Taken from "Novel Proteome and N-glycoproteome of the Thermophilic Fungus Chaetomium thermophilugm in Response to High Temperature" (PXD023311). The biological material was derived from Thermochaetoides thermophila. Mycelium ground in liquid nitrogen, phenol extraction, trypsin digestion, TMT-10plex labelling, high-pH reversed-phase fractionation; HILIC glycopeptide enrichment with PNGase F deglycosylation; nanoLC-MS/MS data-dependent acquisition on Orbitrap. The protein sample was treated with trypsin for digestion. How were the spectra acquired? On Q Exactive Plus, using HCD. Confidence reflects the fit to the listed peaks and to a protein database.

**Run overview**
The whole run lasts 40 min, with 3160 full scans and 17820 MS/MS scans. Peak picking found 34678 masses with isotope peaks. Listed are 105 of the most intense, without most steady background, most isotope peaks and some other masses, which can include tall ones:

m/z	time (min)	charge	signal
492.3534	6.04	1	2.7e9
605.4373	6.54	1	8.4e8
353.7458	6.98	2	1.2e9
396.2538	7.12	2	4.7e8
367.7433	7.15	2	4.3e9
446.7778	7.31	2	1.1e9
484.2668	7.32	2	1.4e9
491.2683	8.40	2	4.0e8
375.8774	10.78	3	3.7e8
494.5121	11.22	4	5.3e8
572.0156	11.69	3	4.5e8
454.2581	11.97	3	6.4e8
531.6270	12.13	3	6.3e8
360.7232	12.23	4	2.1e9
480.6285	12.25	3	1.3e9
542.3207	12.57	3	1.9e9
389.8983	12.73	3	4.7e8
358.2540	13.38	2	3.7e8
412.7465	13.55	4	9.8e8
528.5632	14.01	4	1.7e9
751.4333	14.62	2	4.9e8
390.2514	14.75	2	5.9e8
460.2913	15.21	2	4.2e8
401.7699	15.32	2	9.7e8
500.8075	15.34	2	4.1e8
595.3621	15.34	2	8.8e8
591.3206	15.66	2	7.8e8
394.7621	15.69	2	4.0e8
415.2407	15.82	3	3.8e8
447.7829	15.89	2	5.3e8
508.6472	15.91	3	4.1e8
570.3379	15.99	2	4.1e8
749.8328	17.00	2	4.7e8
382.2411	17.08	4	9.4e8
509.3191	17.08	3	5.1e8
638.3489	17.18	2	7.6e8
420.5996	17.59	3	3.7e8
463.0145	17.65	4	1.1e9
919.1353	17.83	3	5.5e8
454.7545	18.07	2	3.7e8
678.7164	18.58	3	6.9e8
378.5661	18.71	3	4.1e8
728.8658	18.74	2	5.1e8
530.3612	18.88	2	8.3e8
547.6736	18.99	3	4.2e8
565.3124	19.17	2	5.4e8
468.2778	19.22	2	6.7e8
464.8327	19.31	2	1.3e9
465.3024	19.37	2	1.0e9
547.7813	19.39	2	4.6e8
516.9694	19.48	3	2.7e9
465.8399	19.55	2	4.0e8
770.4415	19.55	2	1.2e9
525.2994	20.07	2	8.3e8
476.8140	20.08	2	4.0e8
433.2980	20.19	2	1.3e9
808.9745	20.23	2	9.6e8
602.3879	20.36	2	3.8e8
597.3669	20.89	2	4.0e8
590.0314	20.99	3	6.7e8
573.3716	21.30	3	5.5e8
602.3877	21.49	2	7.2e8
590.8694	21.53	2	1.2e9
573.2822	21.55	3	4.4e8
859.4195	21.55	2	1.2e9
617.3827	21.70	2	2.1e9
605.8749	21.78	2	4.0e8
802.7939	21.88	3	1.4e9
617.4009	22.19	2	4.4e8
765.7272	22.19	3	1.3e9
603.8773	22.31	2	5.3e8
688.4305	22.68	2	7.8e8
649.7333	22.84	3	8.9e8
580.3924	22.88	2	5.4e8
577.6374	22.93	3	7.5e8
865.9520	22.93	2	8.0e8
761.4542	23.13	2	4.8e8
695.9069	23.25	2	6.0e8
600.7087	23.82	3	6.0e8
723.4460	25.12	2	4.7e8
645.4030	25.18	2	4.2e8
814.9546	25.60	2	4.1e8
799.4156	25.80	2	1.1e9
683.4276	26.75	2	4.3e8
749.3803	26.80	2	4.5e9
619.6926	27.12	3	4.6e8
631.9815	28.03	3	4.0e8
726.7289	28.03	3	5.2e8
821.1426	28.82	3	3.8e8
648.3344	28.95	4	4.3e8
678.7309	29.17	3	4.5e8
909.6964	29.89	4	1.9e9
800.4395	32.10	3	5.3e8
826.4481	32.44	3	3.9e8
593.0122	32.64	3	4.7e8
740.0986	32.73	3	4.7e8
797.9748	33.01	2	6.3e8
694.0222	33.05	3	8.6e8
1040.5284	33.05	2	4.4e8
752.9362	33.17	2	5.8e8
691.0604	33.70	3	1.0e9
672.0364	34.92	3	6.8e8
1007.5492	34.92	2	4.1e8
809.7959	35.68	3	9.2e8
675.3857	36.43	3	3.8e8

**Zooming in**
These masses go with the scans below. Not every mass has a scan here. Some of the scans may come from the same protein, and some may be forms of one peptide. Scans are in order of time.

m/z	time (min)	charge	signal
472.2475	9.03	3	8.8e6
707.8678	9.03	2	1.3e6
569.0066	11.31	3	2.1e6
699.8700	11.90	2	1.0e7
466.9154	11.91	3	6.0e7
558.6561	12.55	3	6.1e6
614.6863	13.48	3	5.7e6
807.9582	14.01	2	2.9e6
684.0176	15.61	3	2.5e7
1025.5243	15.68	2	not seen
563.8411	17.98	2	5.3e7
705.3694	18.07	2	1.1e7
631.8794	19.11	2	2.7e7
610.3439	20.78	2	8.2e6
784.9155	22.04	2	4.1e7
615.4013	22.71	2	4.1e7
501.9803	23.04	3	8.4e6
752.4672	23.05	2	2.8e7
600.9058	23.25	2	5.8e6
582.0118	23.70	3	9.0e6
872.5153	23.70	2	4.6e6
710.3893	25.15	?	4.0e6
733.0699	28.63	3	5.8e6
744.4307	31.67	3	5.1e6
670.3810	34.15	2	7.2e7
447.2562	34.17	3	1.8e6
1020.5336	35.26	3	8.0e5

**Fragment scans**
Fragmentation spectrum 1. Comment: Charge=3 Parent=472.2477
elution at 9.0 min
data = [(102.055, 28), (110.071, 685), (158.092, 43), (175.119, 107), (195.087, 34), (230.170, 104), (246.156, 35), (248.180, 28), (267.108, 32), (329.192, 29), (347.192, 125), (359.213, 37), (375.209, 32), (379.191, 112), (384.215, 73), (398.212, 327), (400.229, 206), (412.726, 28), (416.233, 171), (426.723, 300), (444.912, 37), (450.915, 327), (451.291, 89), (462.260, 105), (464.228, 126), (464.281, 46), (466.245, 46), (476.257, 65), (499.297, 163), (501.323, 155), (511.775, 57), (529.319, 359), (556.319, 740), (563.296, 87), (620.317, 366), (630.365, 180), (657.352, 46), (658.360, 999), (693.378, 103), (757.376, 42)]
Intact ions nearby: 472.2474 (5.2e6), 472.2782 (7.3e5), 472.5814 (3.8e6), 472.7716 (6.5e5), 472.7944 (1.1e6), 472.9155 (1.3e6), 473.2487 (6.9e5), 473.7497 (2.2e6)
Best hit: [+229.1629]-EGIEHGVAM[+15.9949]AR 99%
From: MICOS complex subunit (CTHT_0053080, G0SDV0, Chaetomium thermophilum)
Assignments:
mz,ion
102.055,E immonium
110.071,H immonium
158.092,y1-NH3
175.119,y1
195.087,internal HG
230.170,tag ion
246.156,y2
267.108,internal EH
329.192,y3-CH4SO
347.192,y7-CH4SO(2+)
359.213,b1
379.191,y7(2+)
398.212,b5(2+)
400.229,y4-CH4SO
416.233,b2
426.723,b6(2+)
450.915,prec-CH4SO(3+)
464.228,y4
466.245,prec-H2O(3+)
476.257,b7(2+)
499.297,y5-CH4SO
501.323,a3
511.775,b8(2+)
529.319,b3
556.319,y6-CH4SO
563.296,y5
620.317,y6
630.365,a4
658.360,b4
693.378,y7-CH4SO
757.376,y7

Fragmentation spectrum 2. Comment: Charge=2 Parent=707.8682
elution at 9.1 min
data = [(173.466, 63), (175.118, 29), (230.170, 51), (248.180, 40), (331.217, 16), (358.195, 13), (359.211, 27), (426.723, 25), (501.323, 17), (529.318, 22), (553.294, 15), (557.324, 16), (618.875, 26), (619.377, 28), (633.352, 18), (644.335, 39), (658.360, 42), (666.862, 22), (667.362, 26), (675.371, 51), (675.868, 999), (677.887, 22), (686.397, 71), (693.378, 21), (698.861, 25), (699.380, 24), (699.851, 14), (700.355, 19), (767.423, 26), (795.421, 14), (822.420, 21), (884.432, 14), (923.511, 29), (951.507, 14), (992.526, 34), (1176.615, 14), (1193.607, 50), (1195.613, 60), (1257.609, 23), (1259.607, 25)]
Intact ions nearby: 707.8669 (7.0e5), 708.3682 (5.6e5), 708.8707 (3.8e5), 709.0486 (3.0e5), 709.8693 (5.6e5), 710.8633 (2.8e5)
Same neutral mass as scan 1, at another charge and at about the same time. Shared peaks include scan 1's b1, b3, b4, b6(2+) and y1.
Best hit: [+229.1629]-EGIEHGVAM[+15.9949]AR 90%
From: MICOS complex subunit (CTHT_0053080, G0SDV0, Chaetomium thermophilum)
Assignments:
mz,ion
175.118,y1
230.170,tag ion
331.217,a1
359.211,b1
426.723,b6(2+)
501.323,a3
529.318,b3
658.360,b4
675.868,prec-CH4SO(2+)
693.378,y7-CH4SO
698.861,prec-H2O(2+)
767.423,a5
795.421,b5
822.420,y8-CH4SO
923.511,a7
951.507,b7
992.526,y10-CH4SO
1176.615,b10-CH4SO

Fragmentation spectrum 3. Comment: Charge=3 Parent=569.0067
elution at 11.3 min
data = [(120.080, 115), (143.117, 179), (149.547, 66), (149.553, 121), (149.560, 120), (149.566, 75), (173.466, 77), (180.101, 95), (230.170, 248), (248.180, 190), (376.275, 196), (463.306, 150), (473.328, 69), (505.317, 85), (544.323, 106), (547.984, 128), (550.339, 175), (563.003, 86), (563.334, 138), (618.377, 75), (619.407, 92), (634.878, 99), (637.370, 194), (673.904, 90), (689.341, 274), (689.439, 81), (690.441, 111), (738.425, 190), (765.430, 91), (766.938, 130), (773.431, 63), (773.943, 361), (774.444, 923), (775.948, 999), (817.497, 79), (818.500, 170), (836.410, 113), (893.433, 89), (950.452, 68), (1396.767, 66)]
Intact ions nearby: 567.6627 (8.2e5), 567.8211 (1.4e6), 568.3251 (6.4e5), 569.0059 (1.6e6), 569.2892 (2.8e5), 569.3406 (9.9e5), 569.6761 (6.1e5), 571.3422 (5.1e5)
Best hit: [+229.1629]-ELK[+229.1629]EENAK[+229.1629]G 75%
From: Protein AF-9 homolog (CTHT_0024860, G0S5N1, Chaetomium thermophilum), if the peptide is right
Assignments:
mz,ion
230.170,tag ion
544.323,b5(2+)
563.003,prec-H2O(3+)
563.334,prec-NH3(3+)
618.377,y4
673.904,y8(2+)

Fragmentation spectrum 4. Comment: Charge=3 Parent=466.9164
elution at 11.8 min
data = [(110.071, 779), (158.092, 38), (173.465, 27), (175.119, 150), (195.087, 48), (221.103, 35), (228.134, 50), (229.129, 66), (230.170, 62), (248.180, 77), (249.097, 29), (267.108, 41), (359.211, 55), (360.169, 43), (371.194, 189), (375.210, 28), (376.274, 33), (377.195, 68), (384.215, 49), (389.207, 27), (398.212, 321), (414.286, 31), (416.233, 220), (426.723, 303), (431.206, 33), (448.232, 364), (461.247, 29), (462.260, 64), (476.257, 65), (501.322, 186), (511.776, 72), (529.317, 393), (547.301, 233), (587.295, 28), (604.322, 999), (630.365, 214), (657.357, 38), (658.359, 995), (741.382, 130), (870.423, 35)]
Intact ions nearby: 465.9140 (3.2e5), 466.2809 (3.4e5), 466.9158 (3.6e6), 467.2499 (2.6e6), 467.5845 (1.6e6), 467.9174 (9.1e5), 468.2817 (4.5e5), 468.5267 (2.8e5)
Relative to scan 1, this peptide measures about 15.99 Da lighter. The peaks in common include scan 1's b2, b3, b4, b5(2+), b6(2+), b7(2+), b8(2+) and y1. Moved by the same mass, divided by the ion's charge: that scan's y4 to 448.232, y5 to 547.301, y6 to 604.322, y7 to 741.382, y7(2+) to 371.194.
Best hit: [+229.1629]-EGIEHGVAMAR 99%
From: MICOS complex subunit (CTHT_0053080, G0SDV0, Chaetomium thermophilum)
Assignments:
mz,ion
110.071,H immonium
158.092,y1-NH3
175.119,y1
195.087,internal HG
228.134,internal GVA
229.129,y2-NH3
230.170,tag ion
249.097,internal EH-H2O
267.108,internal EH
359.211,b1
360.169,y3-NH3
371.194,y7(2+)
377.195,y3
389.207,b5-H2O(2+)
398.212,b5(2+)
416.233,b2
426.723,b6(2+)
431.206,y4-NH3
448.232,y4
476.257,b7(2+)
501.322,a3
511.776,b8(2+)
529.317,b3
547.301,y5
587.295,y6-NH3
604.322,y6
630.365,a4
658.359,b4
741.382,y7
870.423,y8

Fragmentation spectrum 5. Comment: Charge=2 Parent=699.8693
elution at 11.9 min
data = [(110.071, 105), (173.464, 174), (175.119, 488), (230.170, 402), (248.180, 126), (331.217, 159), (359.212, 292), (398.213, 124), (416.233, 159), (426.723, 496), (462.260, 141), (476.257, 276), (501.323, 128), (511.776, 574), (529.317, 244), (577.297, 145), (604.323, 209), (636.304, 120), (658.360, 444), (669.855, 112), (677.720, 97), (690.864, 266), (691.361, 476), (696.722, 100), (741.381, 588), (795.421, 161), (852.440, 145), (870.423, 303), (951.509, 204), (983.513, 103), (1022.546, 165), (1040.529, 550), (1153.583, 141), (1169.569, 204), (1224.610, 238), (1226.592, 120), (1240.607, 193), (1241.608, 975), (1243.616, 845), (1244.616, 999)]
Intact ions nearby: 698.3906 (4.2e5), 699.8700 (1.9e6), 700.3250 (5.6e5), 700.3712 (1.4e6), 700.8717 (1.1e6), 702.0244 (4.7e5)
Same neutral mass as scan 4, in a different charge state and at about the same time. Shared peaks include scan 4's b5(2+), b6(2+), b7(2+), b8(2+), y1, y6, y7 and y8.
Best hit: [+229.1629]-EGIEHGVAMAR 99%
From: MICOS complex subunit (CTHT_0053080, G0SDV0, Chaetomium thermophilum)
Assignments:
mz,ion
110.071,H immonium
175.119,y1
230.170,tag ion
331.217,a1
359.212,b1
398.213,b5(2+)
416.233,b2
426.723,b6(2+)
476.257,b7(2+)
501.323,a3
511.776,b8(2+)
529.317,b3
577.297,b9(2+)
604.323,y6
658.360,b4
690.864,prec-H2O(2+)
691.361,prec-NH3(2+)
741.381,y7
795.421,b5
852.440,b6
870.423,y8
951.509,b7
983.513,y9
1022.546,b8
1040.529,y10
1153.583,b9

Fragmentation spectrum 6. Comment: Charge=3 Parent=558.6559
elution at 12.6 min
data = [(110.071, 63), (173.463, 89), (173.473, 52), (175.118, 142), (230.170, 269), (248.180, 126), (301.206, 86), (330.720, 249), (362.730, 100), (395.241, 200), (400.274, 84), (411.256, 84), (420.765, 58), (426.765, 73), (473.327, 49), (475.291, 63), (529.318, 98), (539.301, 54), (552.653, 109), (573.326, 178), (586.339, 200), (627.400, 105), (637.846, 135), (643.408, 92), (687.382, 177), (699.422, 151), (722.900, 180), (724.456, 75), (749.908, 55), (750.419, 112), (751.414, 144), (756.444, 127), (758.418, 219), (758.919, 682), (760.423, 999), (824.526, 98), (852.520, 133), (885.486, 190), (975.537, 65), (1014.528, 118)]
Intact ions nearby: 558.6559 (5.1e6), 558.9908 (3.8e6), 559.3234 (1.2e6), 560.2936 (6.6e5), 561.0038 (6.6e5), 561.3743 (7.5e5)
Best hit: [+229.1629]-AVEGIGEEGAK[+229.1629]R 99%
From: Phosphotransferase (CTHT_0014980, G0S1V6, Chaetomium thermophilum)
Assignments:
mz,ion
175.118,y1
230.170,tag ion
301.206,b1
330.720,y4(2+)
395.241,y5(2+)
400.274,b2
529.318,b3
552.653,prec-H2O(3+)
573.326,y9(2+)
586.339,b4
637.846,y10(2+)
643.408,y4-NH3
687.382,y11(2+)
699.422,b5
750.419,b11(2+)
756.444,b6
885.486,b7
975.537,y7
1014.528,b8

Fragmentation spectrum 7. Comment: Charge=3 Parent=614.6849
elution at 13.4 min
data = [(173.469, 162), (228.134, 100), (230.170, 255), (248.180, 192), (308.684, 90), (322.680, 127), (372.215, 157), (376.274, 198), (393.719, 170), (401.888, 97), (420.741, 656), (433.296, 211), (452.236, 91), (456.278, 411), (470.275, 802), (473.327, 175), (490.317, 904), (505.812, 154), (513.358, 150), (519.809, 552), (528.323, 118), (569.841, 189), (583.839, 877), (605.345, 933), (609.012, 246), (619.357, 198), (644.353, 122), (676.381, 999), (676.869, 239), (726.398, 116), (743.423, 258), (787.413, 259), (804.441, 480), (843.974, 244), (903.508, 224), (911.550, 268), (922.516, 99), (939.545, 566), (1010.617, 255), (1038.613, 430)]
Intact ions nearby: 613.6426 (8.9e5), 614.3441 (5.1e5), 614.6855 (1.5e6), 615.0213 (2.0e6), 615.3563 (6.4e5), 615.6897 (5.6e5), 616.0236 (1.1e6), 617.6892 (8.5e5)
Best hit: [+229.1629]-REEVPVVQADGGK[+229.1629] 99%
From: Pirin-like protein (CTHT_0004730, G0RXY5, Chaetomium thermophilum)
Assignments:
mz,ion
228.134,internal VQ
230.170,tag ion
322.680,b3(2+)
372.215,b4(2+)
376.274,y1
393.719,y6-H2O(2+)
420.741,b5(2+)
433.296,y2
470.275,b6(2+)
490.317,y3
519.809,b7(2+)
583.839,b8(2+)
605.345,y4
609.012,prec-NH3(3+)
619.357,b9(2+)
644.353,b3
676.381,y5
676.869,b10(2+)
726.398,b4-NH3
743.423,b4
787.413,y6-NH3
804.441,y6
903.508,y7
911.550,a6
922.516,b6-NH3
939.545,b6
1010.617,a7
1038.613,b7

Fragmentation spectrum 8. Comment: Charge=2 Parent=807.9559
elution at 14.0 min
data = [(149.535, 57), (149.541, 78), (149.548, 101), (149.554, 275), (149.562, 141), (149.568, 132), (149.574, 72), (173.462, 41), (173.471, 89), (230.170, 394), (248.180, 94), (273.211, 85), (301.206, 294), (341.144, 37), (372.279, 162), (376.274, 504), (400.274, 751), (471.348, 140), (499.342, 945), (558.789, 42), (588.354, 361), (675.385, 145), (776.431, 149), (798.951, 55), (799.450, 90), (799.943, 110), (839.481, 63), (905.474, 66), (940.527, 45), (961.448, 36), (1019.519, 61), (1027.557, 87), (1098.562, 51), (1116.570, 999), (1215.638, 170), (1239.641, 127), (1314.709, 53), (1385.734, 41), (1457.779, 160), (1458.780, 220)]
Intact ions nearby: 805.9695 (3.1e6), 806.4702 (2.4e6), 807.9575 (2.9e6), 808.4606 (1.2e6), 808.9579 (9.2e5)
Best hit: [+229.1629]-AVVPNETSPDK[+229.1629] 99%
From: Putative translation release factor (CTHT_0016210, G0S272, Chaetomium thermophilum)
Assignments:
mz,ion
230.170,tag ion
273.211,a1
301.206,b1
341.144,internal PNE
372.279,a2
376.274,y1
400.274,b2
471.348,a3
499.342,b3
558.789,y8(2+)
588.354,y3
675.385,y4
776.431,y5
798.951,prec-H2O(2+)
799.450,prec-NH3(2+)
839.481,b6
905.474,y6
940.527,b7
1019.519,y7
1027.557,b8
1098.562,y8-H2O
1116.570,y8
1215.638,y9
1239.641,b10
1314.709,y10

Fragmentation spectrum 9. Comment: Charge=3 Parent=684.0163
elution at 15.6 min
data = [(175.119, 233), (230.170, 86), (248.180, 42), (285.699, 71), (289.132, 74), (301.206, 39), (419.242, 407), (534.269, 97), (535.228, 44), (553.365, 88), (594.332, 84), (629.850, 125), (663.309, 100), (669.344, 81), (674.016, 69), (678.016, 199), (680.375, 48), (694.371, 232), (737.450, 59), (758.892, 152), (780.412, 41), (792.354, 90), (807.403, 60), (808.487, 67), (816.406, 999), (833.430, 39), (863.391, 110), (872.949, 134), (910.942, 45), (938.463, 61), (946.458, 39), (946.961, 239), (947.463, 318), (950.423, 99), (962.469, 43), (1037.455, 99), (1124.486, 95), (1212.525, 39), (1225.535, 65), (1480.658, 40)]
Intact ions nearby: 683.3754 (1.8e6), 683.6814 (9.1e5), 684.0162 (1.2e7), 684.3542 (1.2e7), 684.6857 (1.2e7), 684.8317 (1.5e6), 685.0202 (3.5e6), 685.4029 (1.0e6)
Best hit: [+229.1629]-AIRPSATSSSAEEDLMR 99%
From: Small ribosomal subunit protein uS11m (CTHT_0056440, G0SC97, Chaetomium thermophilum)
Assignments:
mz,ion
175.119,y1
230.170,tag ion
285.699,b3(2+)
289.132,y2-NH3
301.206,b1
419.242,y3
534.269,y4
553.365,b3-NH3
594.332,b10(2+)
629.850,b11(2+)
663.309,y5
678.016,prec-H2O(3+)
694.371,b12(2+)
737.450,b5-NH3
758.892,b13(2+)
792.354,y6
807.403,b14-H2O(2+)
808.487,b6-NH3
816.406,b14(2+)
863.391,y7
872.949,b15(2+)
938.463,b16(2+)
950.423,y8
1037.455,y9
1124.486,y10
1225.535,y11
1480.658,y14

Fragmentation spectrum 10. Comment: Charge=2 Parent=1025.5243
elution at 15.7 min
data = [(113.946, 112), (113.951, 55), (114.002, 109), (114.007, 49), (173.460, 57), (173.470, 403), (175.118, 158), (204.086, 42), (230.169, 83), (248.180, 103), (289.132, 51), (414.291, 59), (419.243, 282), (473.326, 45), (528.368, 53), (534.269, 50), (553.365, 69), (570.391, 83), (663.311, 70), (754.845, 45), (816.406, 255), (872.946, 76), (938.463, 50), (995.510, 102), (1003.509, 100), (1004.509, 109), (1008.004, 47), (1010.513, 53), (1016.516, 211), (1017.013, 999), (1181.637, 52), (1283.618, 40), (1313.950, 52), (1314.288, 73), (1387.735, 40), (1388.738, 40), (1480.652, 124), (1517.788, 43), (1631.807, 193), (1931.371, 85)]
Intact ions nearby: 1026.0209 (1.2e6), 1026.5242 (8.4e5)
The same neutral mass as scan 9, at another charge and at about the same time. The peaks in common include scan 9's b14(2+), b15(2+), b16(2+), y1, y3, y4, y5 and y14.
Best hit: [+229.1629]-AIRPSATSSSAEEDLMR 90%
From: Small ribosomal subunit protein uS11m (CTHT_0056440, G0SC97, Chaetomium thermophilum)
Assignments:
mz,ion
175.118,y1
230.169,tag ion
289.132,y2-NH3
414.291,b2
419.243,y3
534.269,y4
553.365,b3-NH3
570.391,b3
663.311,y5
816.406,b14(2+)
872.946,b15(2+)
938.463,b16(2+)
1016.516,prec-H2O(2+)
1017.013,prec-NH3(2+)
1387.735,b12
1388.738,b12+i
1480.652,y14
1631.807,b14

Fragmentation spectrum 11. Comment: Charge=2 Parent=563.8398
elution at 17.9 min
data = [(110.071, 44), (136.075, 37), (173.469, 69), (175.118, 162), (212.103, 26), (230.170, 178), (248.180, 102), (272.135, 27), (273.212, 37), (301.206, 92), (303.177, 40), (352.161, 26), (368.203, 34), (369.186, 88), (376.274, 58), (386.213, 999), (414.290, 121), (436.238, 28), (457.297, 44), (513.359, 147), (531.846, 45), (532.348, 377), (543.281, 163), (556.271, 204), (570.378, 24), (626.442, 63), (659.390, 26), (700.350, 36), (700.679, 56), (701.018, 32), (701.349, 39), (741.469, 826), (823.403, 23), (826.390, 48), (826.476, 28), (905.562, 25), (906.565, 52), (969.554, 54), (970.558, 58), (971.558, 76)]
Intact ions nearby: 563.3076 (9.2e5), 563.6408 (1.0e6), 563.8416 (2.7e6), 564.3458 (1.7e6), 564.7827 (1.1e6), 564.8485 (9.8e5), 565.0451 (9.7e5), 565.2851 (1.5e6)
Best hit: [+229.1629]-ALVIDPNR 99%
From: NADH-ubiquinone oxidoreductase-like protein (CTHT_0063510, G0SEF0, Chaetomium thermophilum)
Assignments:
mz,ion
175.118,y1
212.103,internal PN
230.170,tag ion
272.135,y2-NH3
273.212,a1
301.206,b1
368.203,y3-H2O
369.186,y3-NH3
386.213,y3
414.290,b2
513.359,b3
626.442,b4
741.469,b5
826.476,y7

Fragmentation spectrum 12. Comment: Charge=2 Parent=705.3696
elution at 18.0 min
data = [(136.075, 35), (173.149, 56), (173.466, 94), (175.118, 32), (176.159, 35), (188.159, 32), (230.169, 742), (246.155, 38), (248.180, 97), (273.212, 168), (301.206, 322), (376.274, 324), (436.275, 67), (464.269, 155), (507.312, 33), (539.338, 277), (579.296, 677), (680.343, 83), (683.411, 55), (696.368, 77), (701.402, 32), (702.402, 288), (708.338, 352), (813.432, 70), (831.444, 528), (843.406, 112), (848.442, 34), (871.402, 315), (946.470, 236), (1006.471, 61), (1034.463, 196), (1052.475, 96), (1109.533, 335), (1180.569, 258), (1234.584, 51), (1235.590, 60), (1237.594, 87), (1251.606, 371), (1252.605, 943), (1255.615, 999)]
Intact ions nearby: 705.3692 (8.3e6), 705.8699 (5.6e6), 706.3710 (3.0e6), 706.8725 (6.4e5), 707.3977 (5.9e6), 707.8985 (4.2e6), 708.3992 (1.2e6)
Best hit: [+229.1629]-AYDEYYK[+229.1629] 99%
From: Uncharacterized protein (CTHT_0064370, G0SEN4, Chaetomium thermophilum)
Assignments:
mz,ion
136.075,Y immonium
230.169,tag ion
273.212,a1
301.206,b1
376.274,y1
436.275,a2
464.269,b2
539.338,y2
579.296,b3
680.343,a4
696.368,prec-H2O(2+)
702.402,y3
708.338,b4
813.432,y4-H2O
831.444,y4
843.406,a5
871.402,b5
946.470,y5
1006.471,a6
1034.463,b6
1109.533,y6

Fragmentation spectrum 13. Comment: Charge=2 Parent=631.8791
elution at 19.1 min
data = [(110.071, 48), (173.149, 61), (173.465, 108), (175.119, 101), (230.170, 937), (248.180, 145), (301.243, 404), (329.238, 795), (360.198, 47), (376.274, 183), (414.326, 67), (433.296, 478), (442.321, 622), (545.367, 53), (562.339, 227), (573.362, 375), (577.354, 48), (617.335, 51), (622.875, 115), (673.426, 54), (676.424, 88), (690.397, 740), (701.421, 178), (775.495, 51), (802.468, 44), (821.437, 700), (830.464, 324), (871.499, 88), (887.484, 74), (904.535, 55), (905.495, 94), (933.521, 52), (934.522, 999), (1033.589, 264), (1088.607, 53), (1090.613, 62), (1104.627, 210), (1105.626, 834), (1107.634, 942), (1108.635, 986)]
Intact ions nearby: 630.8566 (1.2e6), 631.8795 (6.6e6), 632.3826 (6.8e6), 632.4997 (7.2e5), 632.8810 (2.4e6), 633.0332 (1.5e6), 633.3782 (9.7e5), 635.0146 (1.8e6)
Best hit: [+229.1629]-VLMGAEGK[+229.1629] 99%
From: Small ribosomal subunit protein uS11m (CTHT_0056440, G0SC97, Chaetomium thermophilum)
Assignments:
mz,ion
230.170,tag ion
301.243,a1
329.238,b1
376.274,y1
414.326,a2
433.296,y2
442.321,b2
545.367,a3
562.339,y3
573.362,b3
622.875,prec-H2O(2+)
673.426,a5
690.397,y5
701.421,b5
802.468,a6
821.437,y6
830.464,b6
887.484,b7
934.522,y7

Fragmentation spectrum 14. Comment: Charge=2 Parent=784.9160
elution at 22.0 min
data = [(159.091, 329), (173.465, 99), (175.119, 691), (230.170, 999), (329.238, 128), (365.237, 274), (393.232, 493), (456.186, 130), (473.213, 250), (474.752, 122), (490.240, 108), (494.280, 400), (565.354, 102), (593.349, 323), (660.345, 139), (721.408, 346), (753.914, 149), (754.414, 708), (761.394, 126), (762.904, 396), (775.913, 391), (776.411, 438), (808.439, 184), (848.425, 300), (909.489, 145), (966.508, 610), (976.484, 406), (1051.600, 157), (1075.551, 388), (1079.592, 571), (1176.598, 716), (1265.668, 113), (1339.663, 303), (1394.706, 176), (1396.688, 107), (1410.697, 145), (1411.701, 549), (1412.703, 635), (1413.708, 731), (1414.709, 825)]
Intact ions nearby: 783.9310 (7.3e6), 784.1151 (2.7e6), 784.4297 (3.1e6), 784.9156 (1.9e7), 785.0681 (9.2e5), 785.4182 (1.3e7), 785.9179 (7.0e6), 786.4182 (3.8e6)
Best hit: [+229.1629]-YTVQSTGIWER 99%
From: NADH-ubiquinone oxidoreductase-like protein (CTHT_0063510, G0SEF0, Chaetomium thermophilum)
Assignments:
mz,ion
159.091,W immonium
175.119,y1
230.170,tag ion
365.237,a1
393.232,b1
473.213,y3-NH3
490.240,y3
494.280,b2
565.354,a3
593.349,b3
660.345,y5
721.408,b4
761.394,y6
775.913,prec-H2O(2+)
776.411,prec-H2O(2+)+i
808.439,b5
848.425,y7
909.489,b6
966.508,b7
976.484,y8
1051.600,a8
1075.551,y9
1079.592,b8
1176.598,y10
1265.668,b9
1394.706,b10

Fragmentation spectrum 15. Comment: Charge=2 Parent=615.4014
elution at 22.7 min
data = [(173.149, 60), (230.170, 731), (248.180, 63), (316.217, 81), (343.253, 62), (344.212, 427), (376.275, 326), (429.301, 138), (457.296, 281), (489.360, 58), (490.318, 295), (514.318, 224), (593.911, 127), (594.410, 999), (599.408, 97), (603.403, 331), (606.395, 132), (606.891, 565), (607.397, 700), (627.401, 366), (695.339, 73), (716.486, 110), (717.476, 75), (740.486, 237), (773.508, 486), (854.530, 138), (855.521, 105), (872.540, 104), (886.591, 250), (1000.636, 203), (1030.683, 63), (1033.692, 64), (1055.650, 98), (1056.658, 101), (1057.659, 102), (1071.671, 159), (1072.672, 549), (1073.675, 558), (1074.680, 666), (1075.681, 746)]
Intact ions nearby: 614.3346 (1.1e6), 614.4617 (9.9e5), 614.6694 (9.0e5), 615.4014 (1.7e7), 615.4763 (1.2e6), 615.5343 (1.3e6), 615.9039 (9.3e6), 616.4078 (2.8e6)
Best hit: [+229.1629]-NLGLLNK[+229.1629] 50% / [+229.1629]-NLGILNK[+229.1629] 50%
From: GPI ethanolamine phosphate transferase 1 (CTHT_0034050, G0S637, Chaetomium thermophilum)
Assignments (first sequence):
mz,ion
230.170,tag ion
316.217,a1
344.212,b1
376.275,y1
429.301,a2
457.296,b2
490.318,y2
514.318,b3
599.408,a4
603.403,y3
606.395,prec-H2O(2+)
606.891,prec-NH3(2+)
607.397,prec-NH3(2+)+i
627.401,b4
716.486,y4
740.486,b5
773.508,y5
854.530,b6
886.591,y6

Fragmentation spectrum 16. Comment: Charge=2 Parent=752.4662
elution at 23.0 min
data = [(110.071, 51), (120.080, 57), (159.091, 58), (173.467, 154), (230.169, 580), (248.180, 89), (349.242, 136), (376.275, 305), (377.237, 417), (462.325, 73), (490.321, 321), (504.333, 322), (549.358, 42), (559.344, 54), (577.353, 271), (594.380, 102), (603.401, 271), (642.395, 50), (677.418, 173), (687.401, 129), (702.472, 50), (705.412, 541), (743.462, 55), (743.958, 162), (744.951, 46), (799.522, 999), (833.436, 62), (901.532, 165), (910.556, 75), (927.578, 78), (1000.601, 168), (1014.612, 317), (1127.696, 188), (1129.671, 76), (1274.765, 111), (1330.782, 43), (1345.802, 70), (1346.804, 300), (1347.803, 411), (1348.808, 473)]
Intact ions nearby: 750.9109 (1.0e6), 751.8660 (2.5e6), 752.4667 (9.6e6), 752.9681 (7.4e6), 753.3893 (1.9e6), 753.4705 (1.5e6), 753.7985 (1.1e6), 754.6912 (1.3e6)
Best hit: [+229.1629]-FLSQPVVQK[+229.1629] 99%
From: Calcium channel YVC1-like C-terminal transmembrane domain-containing protein (CTHT_0036450, G0S7D3, Chaetomium thermophilum)
Assignments:
mz,ion
120.080,F immonium
230.169,tag ion
349.242,a1
376.275,y1
377.237,b1
462.325,a2
490.321,b2
504.333,y2
549.358,a3
559.344,b3-H2O
577.353,b3
603.401,y3
677.418,a4
687.401,b4-H2O
702.472,y4
705.412,b4
743.462,prec-H2O(2+)
743.958,prec-NH3(2+)
799.522,y5
901.532,b6
910.556,y6-NH3
927.578,y6
1000.601,b7
1014.612,y7
1127.696,y8

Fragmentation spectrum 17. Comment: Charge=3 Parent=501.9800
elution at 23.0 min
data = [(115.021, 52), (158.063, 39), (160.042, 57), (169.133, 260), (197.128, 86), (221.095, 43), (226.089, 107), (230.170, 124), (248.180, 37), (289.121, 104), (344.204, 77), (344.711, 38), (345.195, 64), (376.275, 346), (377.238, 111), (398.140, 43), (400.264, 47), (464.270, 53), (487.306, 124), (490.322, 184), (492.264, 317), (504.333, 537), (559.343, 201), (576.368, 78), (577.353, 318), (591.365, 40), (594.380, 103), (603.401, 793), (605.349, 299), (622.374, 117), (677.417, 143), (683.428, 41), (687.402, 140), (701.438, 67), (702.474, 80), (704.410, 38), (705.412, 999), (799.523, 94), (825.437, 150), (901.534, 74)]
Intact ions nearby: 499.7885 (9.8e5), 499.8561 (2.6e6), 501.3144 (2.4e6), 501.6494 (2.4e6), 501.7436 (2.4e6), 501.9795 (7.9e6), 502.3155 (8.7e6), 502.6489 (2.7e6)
Same neutral mass as scan 16, at another charge and at about the same time. Shared peaks include that scan's b3, b4, b6, y1, y2, y3, y4 and y5.
Best hit: [+229.1629]-FLSQPVVQK[+229.1629] 99%
From: Calcium channel YVC1-like C-terminal transmembrane domain-containing protein (CTHT_0036450, G0S7D3, Chaetomium thermophilum)
Assignments:
mz,ion
169.133,internal PV-CO
197.128,internal PV
230.170,tag ion
376.275,y1
377.238,b1
400.264,y5(2+)
487.306,y2-NH3
490.322,b2
504.333,y2
559.343,b3-H2O
577.353,b3
603.401,y3
677.417,a4
687.402,b4-H2O
702.474,y4
705.412,b4
799.523,y5
901.534,b6

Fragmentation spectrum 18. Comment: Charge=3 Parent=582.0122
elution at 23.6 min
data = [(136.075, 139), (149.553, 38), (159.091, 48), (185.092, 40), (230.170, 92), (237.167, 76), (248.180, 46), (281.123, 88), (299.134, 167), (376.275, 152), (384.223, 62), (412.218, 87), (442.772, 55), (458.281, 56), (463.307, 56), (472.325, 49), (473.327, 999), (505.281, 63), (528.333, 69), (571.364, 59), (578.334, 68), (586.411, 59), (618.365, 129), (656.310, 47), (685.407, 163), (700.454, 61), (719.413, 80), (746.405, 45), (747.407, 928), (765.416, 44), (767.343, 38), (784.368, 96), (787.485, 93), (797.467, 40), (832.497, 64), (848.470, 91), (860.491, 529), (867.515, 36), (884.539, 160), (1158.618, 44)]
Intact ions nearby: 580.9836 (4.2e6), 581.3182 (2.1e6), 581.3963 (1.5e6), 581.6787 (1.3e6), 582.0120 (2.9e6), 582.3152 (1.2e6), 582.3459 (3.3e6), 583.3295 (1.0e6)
Best hit: [+229.1629]-STSLEIPSNLPK[+229.1629] 99%
From: Uncharacterized protein (CTHT_0036110, G0S7A0, Chaetomium thermophilum)
Assignments:
mz,ion
185.092,internal PS
230.170,tag ion
237.167,y2(2+)
281.123,internal PSN-H2O
299.134,internal PSN
376.275,y1
412.218,internal IPSN
442.772,y6(2+)
473.327,y2
505.281,b3
586.411,y3
618.365,b4
700.454,y4
719.413,a5
747.407,b5
787.485,y5
832.497,a6
860.491,b6
867.515,y6-NH3
884.539,y6
1158.618,b9

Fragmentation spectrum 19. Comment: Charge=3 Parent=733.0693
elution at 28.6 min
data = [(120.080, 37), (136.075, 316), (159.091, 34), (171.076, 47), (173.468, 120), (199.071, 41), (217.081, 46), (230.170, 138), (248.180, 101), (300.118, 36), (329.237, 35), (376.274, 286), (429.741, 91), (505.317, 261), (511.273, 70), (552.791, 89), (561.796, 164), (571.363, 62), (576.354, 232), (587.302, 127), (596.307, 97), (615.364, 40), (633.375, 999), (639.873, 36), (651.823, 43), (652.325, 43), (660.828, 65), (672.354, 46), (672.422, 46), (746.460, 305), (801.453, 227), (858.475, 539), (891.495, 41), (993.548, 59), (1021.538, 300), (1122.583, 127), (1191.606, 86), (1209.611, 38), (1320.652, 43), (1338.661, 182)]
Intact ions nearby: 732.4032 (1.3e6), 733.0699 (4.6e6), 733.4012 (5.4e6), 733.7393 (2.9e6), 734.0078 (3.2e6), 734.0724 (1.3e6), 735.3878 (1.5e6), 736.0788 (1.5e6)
Best hit: [+229.1629]-VIETEGYTSELLGAEK[+229.1629] 99%
From: Acyltransferase-like protein (CTHT_0031150, G0S4J1, Chaetomium thermophilum)
Assignments:
mz,ion
136.075,Y immonium
199.071,internal SE-H2O
217.081,internal SE
230.170,tag ion
329.237,b1
376.274,y1
505.317,y2
571.363,b3
576.354,y3
615.364,y4-H2O
633.375,y4
746.460,y5
801.453,b5
858.475,b6
993.548,a7
1021.538,b7
1122.583,b8
1191.606,b9-H2O
1209.611,b9
1320.652,b10-H2O
1338.661,b10

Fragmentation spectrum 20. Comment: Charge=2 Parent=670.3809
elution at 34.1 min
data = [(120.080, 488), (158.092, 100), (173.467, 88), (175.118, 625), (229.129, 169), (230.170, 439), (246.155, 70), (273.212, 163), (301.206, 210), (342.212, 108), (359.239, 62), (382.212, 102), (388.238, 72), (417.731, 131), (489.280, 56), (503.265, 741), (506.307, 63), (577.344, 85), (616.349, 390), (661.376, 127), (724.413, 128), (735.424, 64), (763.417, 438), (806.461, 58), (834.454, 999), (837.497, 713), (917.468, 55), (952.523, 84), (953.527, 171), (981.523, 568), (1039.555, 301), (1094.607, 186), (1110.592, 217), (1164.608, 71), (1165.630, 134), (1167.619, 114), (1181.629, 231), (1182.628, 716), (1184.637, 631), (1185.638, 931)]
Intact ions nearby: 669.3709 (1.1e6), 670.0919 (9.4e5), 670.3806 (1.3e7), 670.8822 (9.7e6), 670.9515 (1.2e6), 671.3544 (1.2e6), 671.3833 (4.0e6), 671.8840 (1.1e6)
Best hit: [+229.1629]-ASDLFAFLAR 99%
From: Phosphotransferase (CTHT_0014980, G0S1V6, Chaetomium thermophilum)
Assignments:
mz,ion
120.080,F immonium
158.092,y1-NH3
175.118,y1
229.129,y2-NH3
230.170,tag ion
246.155,y2
273.212,a1
301.206,b1
342.212,y3-NH3
359.239,y3
388.238,b2
489.280,y4-NH3
503.265,b3
506.307,y4
577.344,y5
616.349,b4
661.376,prec-H2O(2+)
724.413,y6
735.424,a5
763.417,b5
806.461,a6
834.454,b6
837.497,y7
952.523,y8
953.527,a7
981.523,b7
1039.555,y9
1094.607,b8

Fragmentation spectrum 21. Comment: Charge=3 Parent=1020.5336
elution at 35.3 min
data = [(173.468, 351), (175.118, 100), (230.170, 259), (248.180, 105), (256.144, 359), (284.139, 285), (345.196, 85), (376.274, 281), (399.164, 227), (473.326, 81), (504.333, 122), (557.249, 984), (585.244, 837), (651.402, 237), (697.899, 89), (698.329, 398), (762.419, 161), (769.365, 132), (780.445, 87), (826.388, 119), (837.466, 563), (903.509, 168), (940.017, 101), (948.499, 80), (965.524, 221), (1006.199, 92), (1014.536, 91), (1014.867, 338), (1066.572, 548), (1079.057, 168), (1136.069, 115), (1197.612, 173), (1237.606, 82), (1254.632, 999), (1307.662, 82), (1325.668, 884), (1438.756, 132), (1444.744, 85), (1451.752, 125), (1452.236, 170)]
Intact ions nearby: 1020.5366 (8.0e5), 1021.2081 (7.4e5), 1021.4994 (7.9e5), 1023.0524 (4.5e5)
Best hit: [+229.1629]-DTFTITK[+229.1629]EELNQYDNLLGSMLR 90%
From: Mediator complex subunit 15 KIX domain-containing protein (CTHT_0070460, G0SHL5, Chaetomium thermophilum)
Assignments:
mz,ion
175.118,y1
230.170,tag ion
345.196,b1
697.899,b8(2+)
762.419,b9(2+)
903.509,y8
940.017,b12(2+)
1014.536,prec-H2O(3+)
1014.867,prec-NH3(3+)
1079.057,b14(2+)
1136.069,b15(2+)

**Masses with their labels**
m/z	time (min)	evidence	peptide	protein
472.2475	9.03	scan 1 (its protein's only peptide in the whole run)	[+229.1629]-EGIEHGVAM[+15.9949]AR	MICOS complex subunit (G0SDV0) (rests on one peptide)
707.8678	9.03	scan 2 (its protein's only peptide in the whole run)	[+229.1629]-EGIEHGVAM[+15.9949]AR	MICOS complex subunit (G0SDV0) (rests on one peptide)
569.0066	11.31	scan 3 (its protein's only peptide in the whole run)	[+229.1629]-ELK[+229.1629]EENAK[+229.1629]G (uncertain)	Protein AF-9 homolog (G0S5N1), if the peptide is right (rests on one peptide)
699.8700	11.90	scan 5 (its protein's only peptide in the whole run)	[+229.1629]-EGIEHGVAMAR	MICOS complex subunit (G0SDV0) (rests on one peptide)
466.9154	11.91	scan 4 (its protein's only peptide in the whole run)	[+229.1629]-EGIEHGVAMAR	MICOS complex subunit (G0SDV0) (rests on one peptide)
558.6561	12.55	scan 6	[+229.1629]-AVEGIGEEGAK[+229.1629]R	Phosphotransferase (G0S1V6)
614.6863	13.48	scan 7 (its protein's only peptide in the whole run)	[+229.1629]-REEVPVVQADGGK[+229.1629]	Pirin-like protein (G0RXY5) (rests on one peptide)
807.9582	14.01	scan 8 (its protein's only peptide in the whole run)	[+229.1629]-AVVPNETSPDK[+229.1629]	Putative translation release factor (G0S272) (rests on one peptide)
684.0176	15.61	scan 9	[+229.1629]-AIRPSATSSSAEEDLMR	Small ribosomal subunit protein uS11m (G0SC97)
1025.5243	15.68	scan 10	[+229.1629]-AIRPSATSSSAEEDLMR	Small ribosomal subunit protein uS11m (G0SC97)
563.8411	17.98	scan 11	[+229.1629]-ALVIDPNR	NADH-ubiquinone oxidoreductase-like protein (G0SEF0)
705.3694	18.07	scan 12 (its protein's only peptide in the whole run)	[+229.1629]-AYDEYYK[+229.1629]	Uncharacterized protein (G0SEN4) (rests on one peptide)
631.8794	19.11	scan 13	[+229.1629]-VLMGAEGK[+229.1629]	Small ribosomal subunit protein uS11m (G0SC97)
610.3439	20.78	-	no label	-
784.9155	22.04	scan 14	[+229.1629]-YTVQSTGIWER	NADH-ubiquinone oxidoreductase-like protein (G0SEF0)
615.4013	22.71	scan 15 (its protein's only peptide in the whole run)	[+229.1629]-NLGLLNK[+229.1629] (I or L uncertain)	GPI ethanolamine phosphate transferase 1 (G0S637) (rests on one peptide)
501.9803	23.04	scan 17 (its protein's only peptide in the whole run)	[+229.1629]-FLSQPVVQK[+229.1629]	Calcium channel YVC1-like C-terminal transmembrane domain-containing protein (G0S7D3) (rests on one peptide)
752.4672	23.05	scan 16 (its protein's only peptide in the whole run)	[+229.1629]-FLSQPVVQK[+229.1629]	Calcium channel YVC1-like C-terminal transmembrane domain-containing protein (G0S7D3) (rests on one peptide)
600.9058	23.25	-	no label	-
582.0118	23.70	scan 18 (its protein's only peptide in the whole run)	[+229.1629]-STSLEIPSNLPK[+229.1629]	Uncharacterized protein (G0S7A0) (rests on one peptide)
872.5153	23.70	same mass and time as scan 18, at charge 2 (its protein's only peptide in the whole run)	[+229.1629]-STSLEIPSNLPK[+229.1629]	Uncharacterized protein (G0S7A0) (rests on one peptide)
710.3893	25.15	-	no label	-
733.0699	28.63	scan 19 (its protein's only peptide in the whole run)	[+229.1629]-VIETEGYTSELLGAEK[+229.1629]	Acyltransferase-like protein (G0S4J1) (rests on one peptide)
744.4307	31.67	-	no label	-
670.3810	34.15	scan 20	[+229.1629]-ASDLFAFLAR	Phosphotransferase (G0S1V6)
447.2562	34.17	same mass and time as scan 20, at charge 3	[+229.1629]-ASDLFAFLAR	Phosphotransferase (G0S1V6)
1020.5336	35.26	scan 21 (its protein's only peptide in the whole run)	[+229.1629]-DTFTITK[+229.1629]EELNQYDNLLGSMLR	Mediator complex subunit 15 KIX domain-containing protein (G0SHL5) (rests on one peptide)

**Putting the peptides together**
- Scans 6 and 20: 2 peptides of Phosphotransferase (CTHT_0014980, G0S1V6, Chaetomium thermophilum). These scans cover residues 104-113 and 461-472 of its 547 residues.
- Scans 9, 10 and 13: 2 peptides of Small ribosomal subunit protein uS11m (CTHT_0056440, G0SC97, Chaetomium thermophilum). These scans cover residues 94-110 and 210-217 of its 246 residues.
- Scans 11 and 14: 2 peptides of NADH-ubiquinone oxidoreductase-like protein (CTHT_0063510, G0SEF0, Chaetomium thermophilum). These scans cover residues 20-30 and 34-41 of its 189 residues.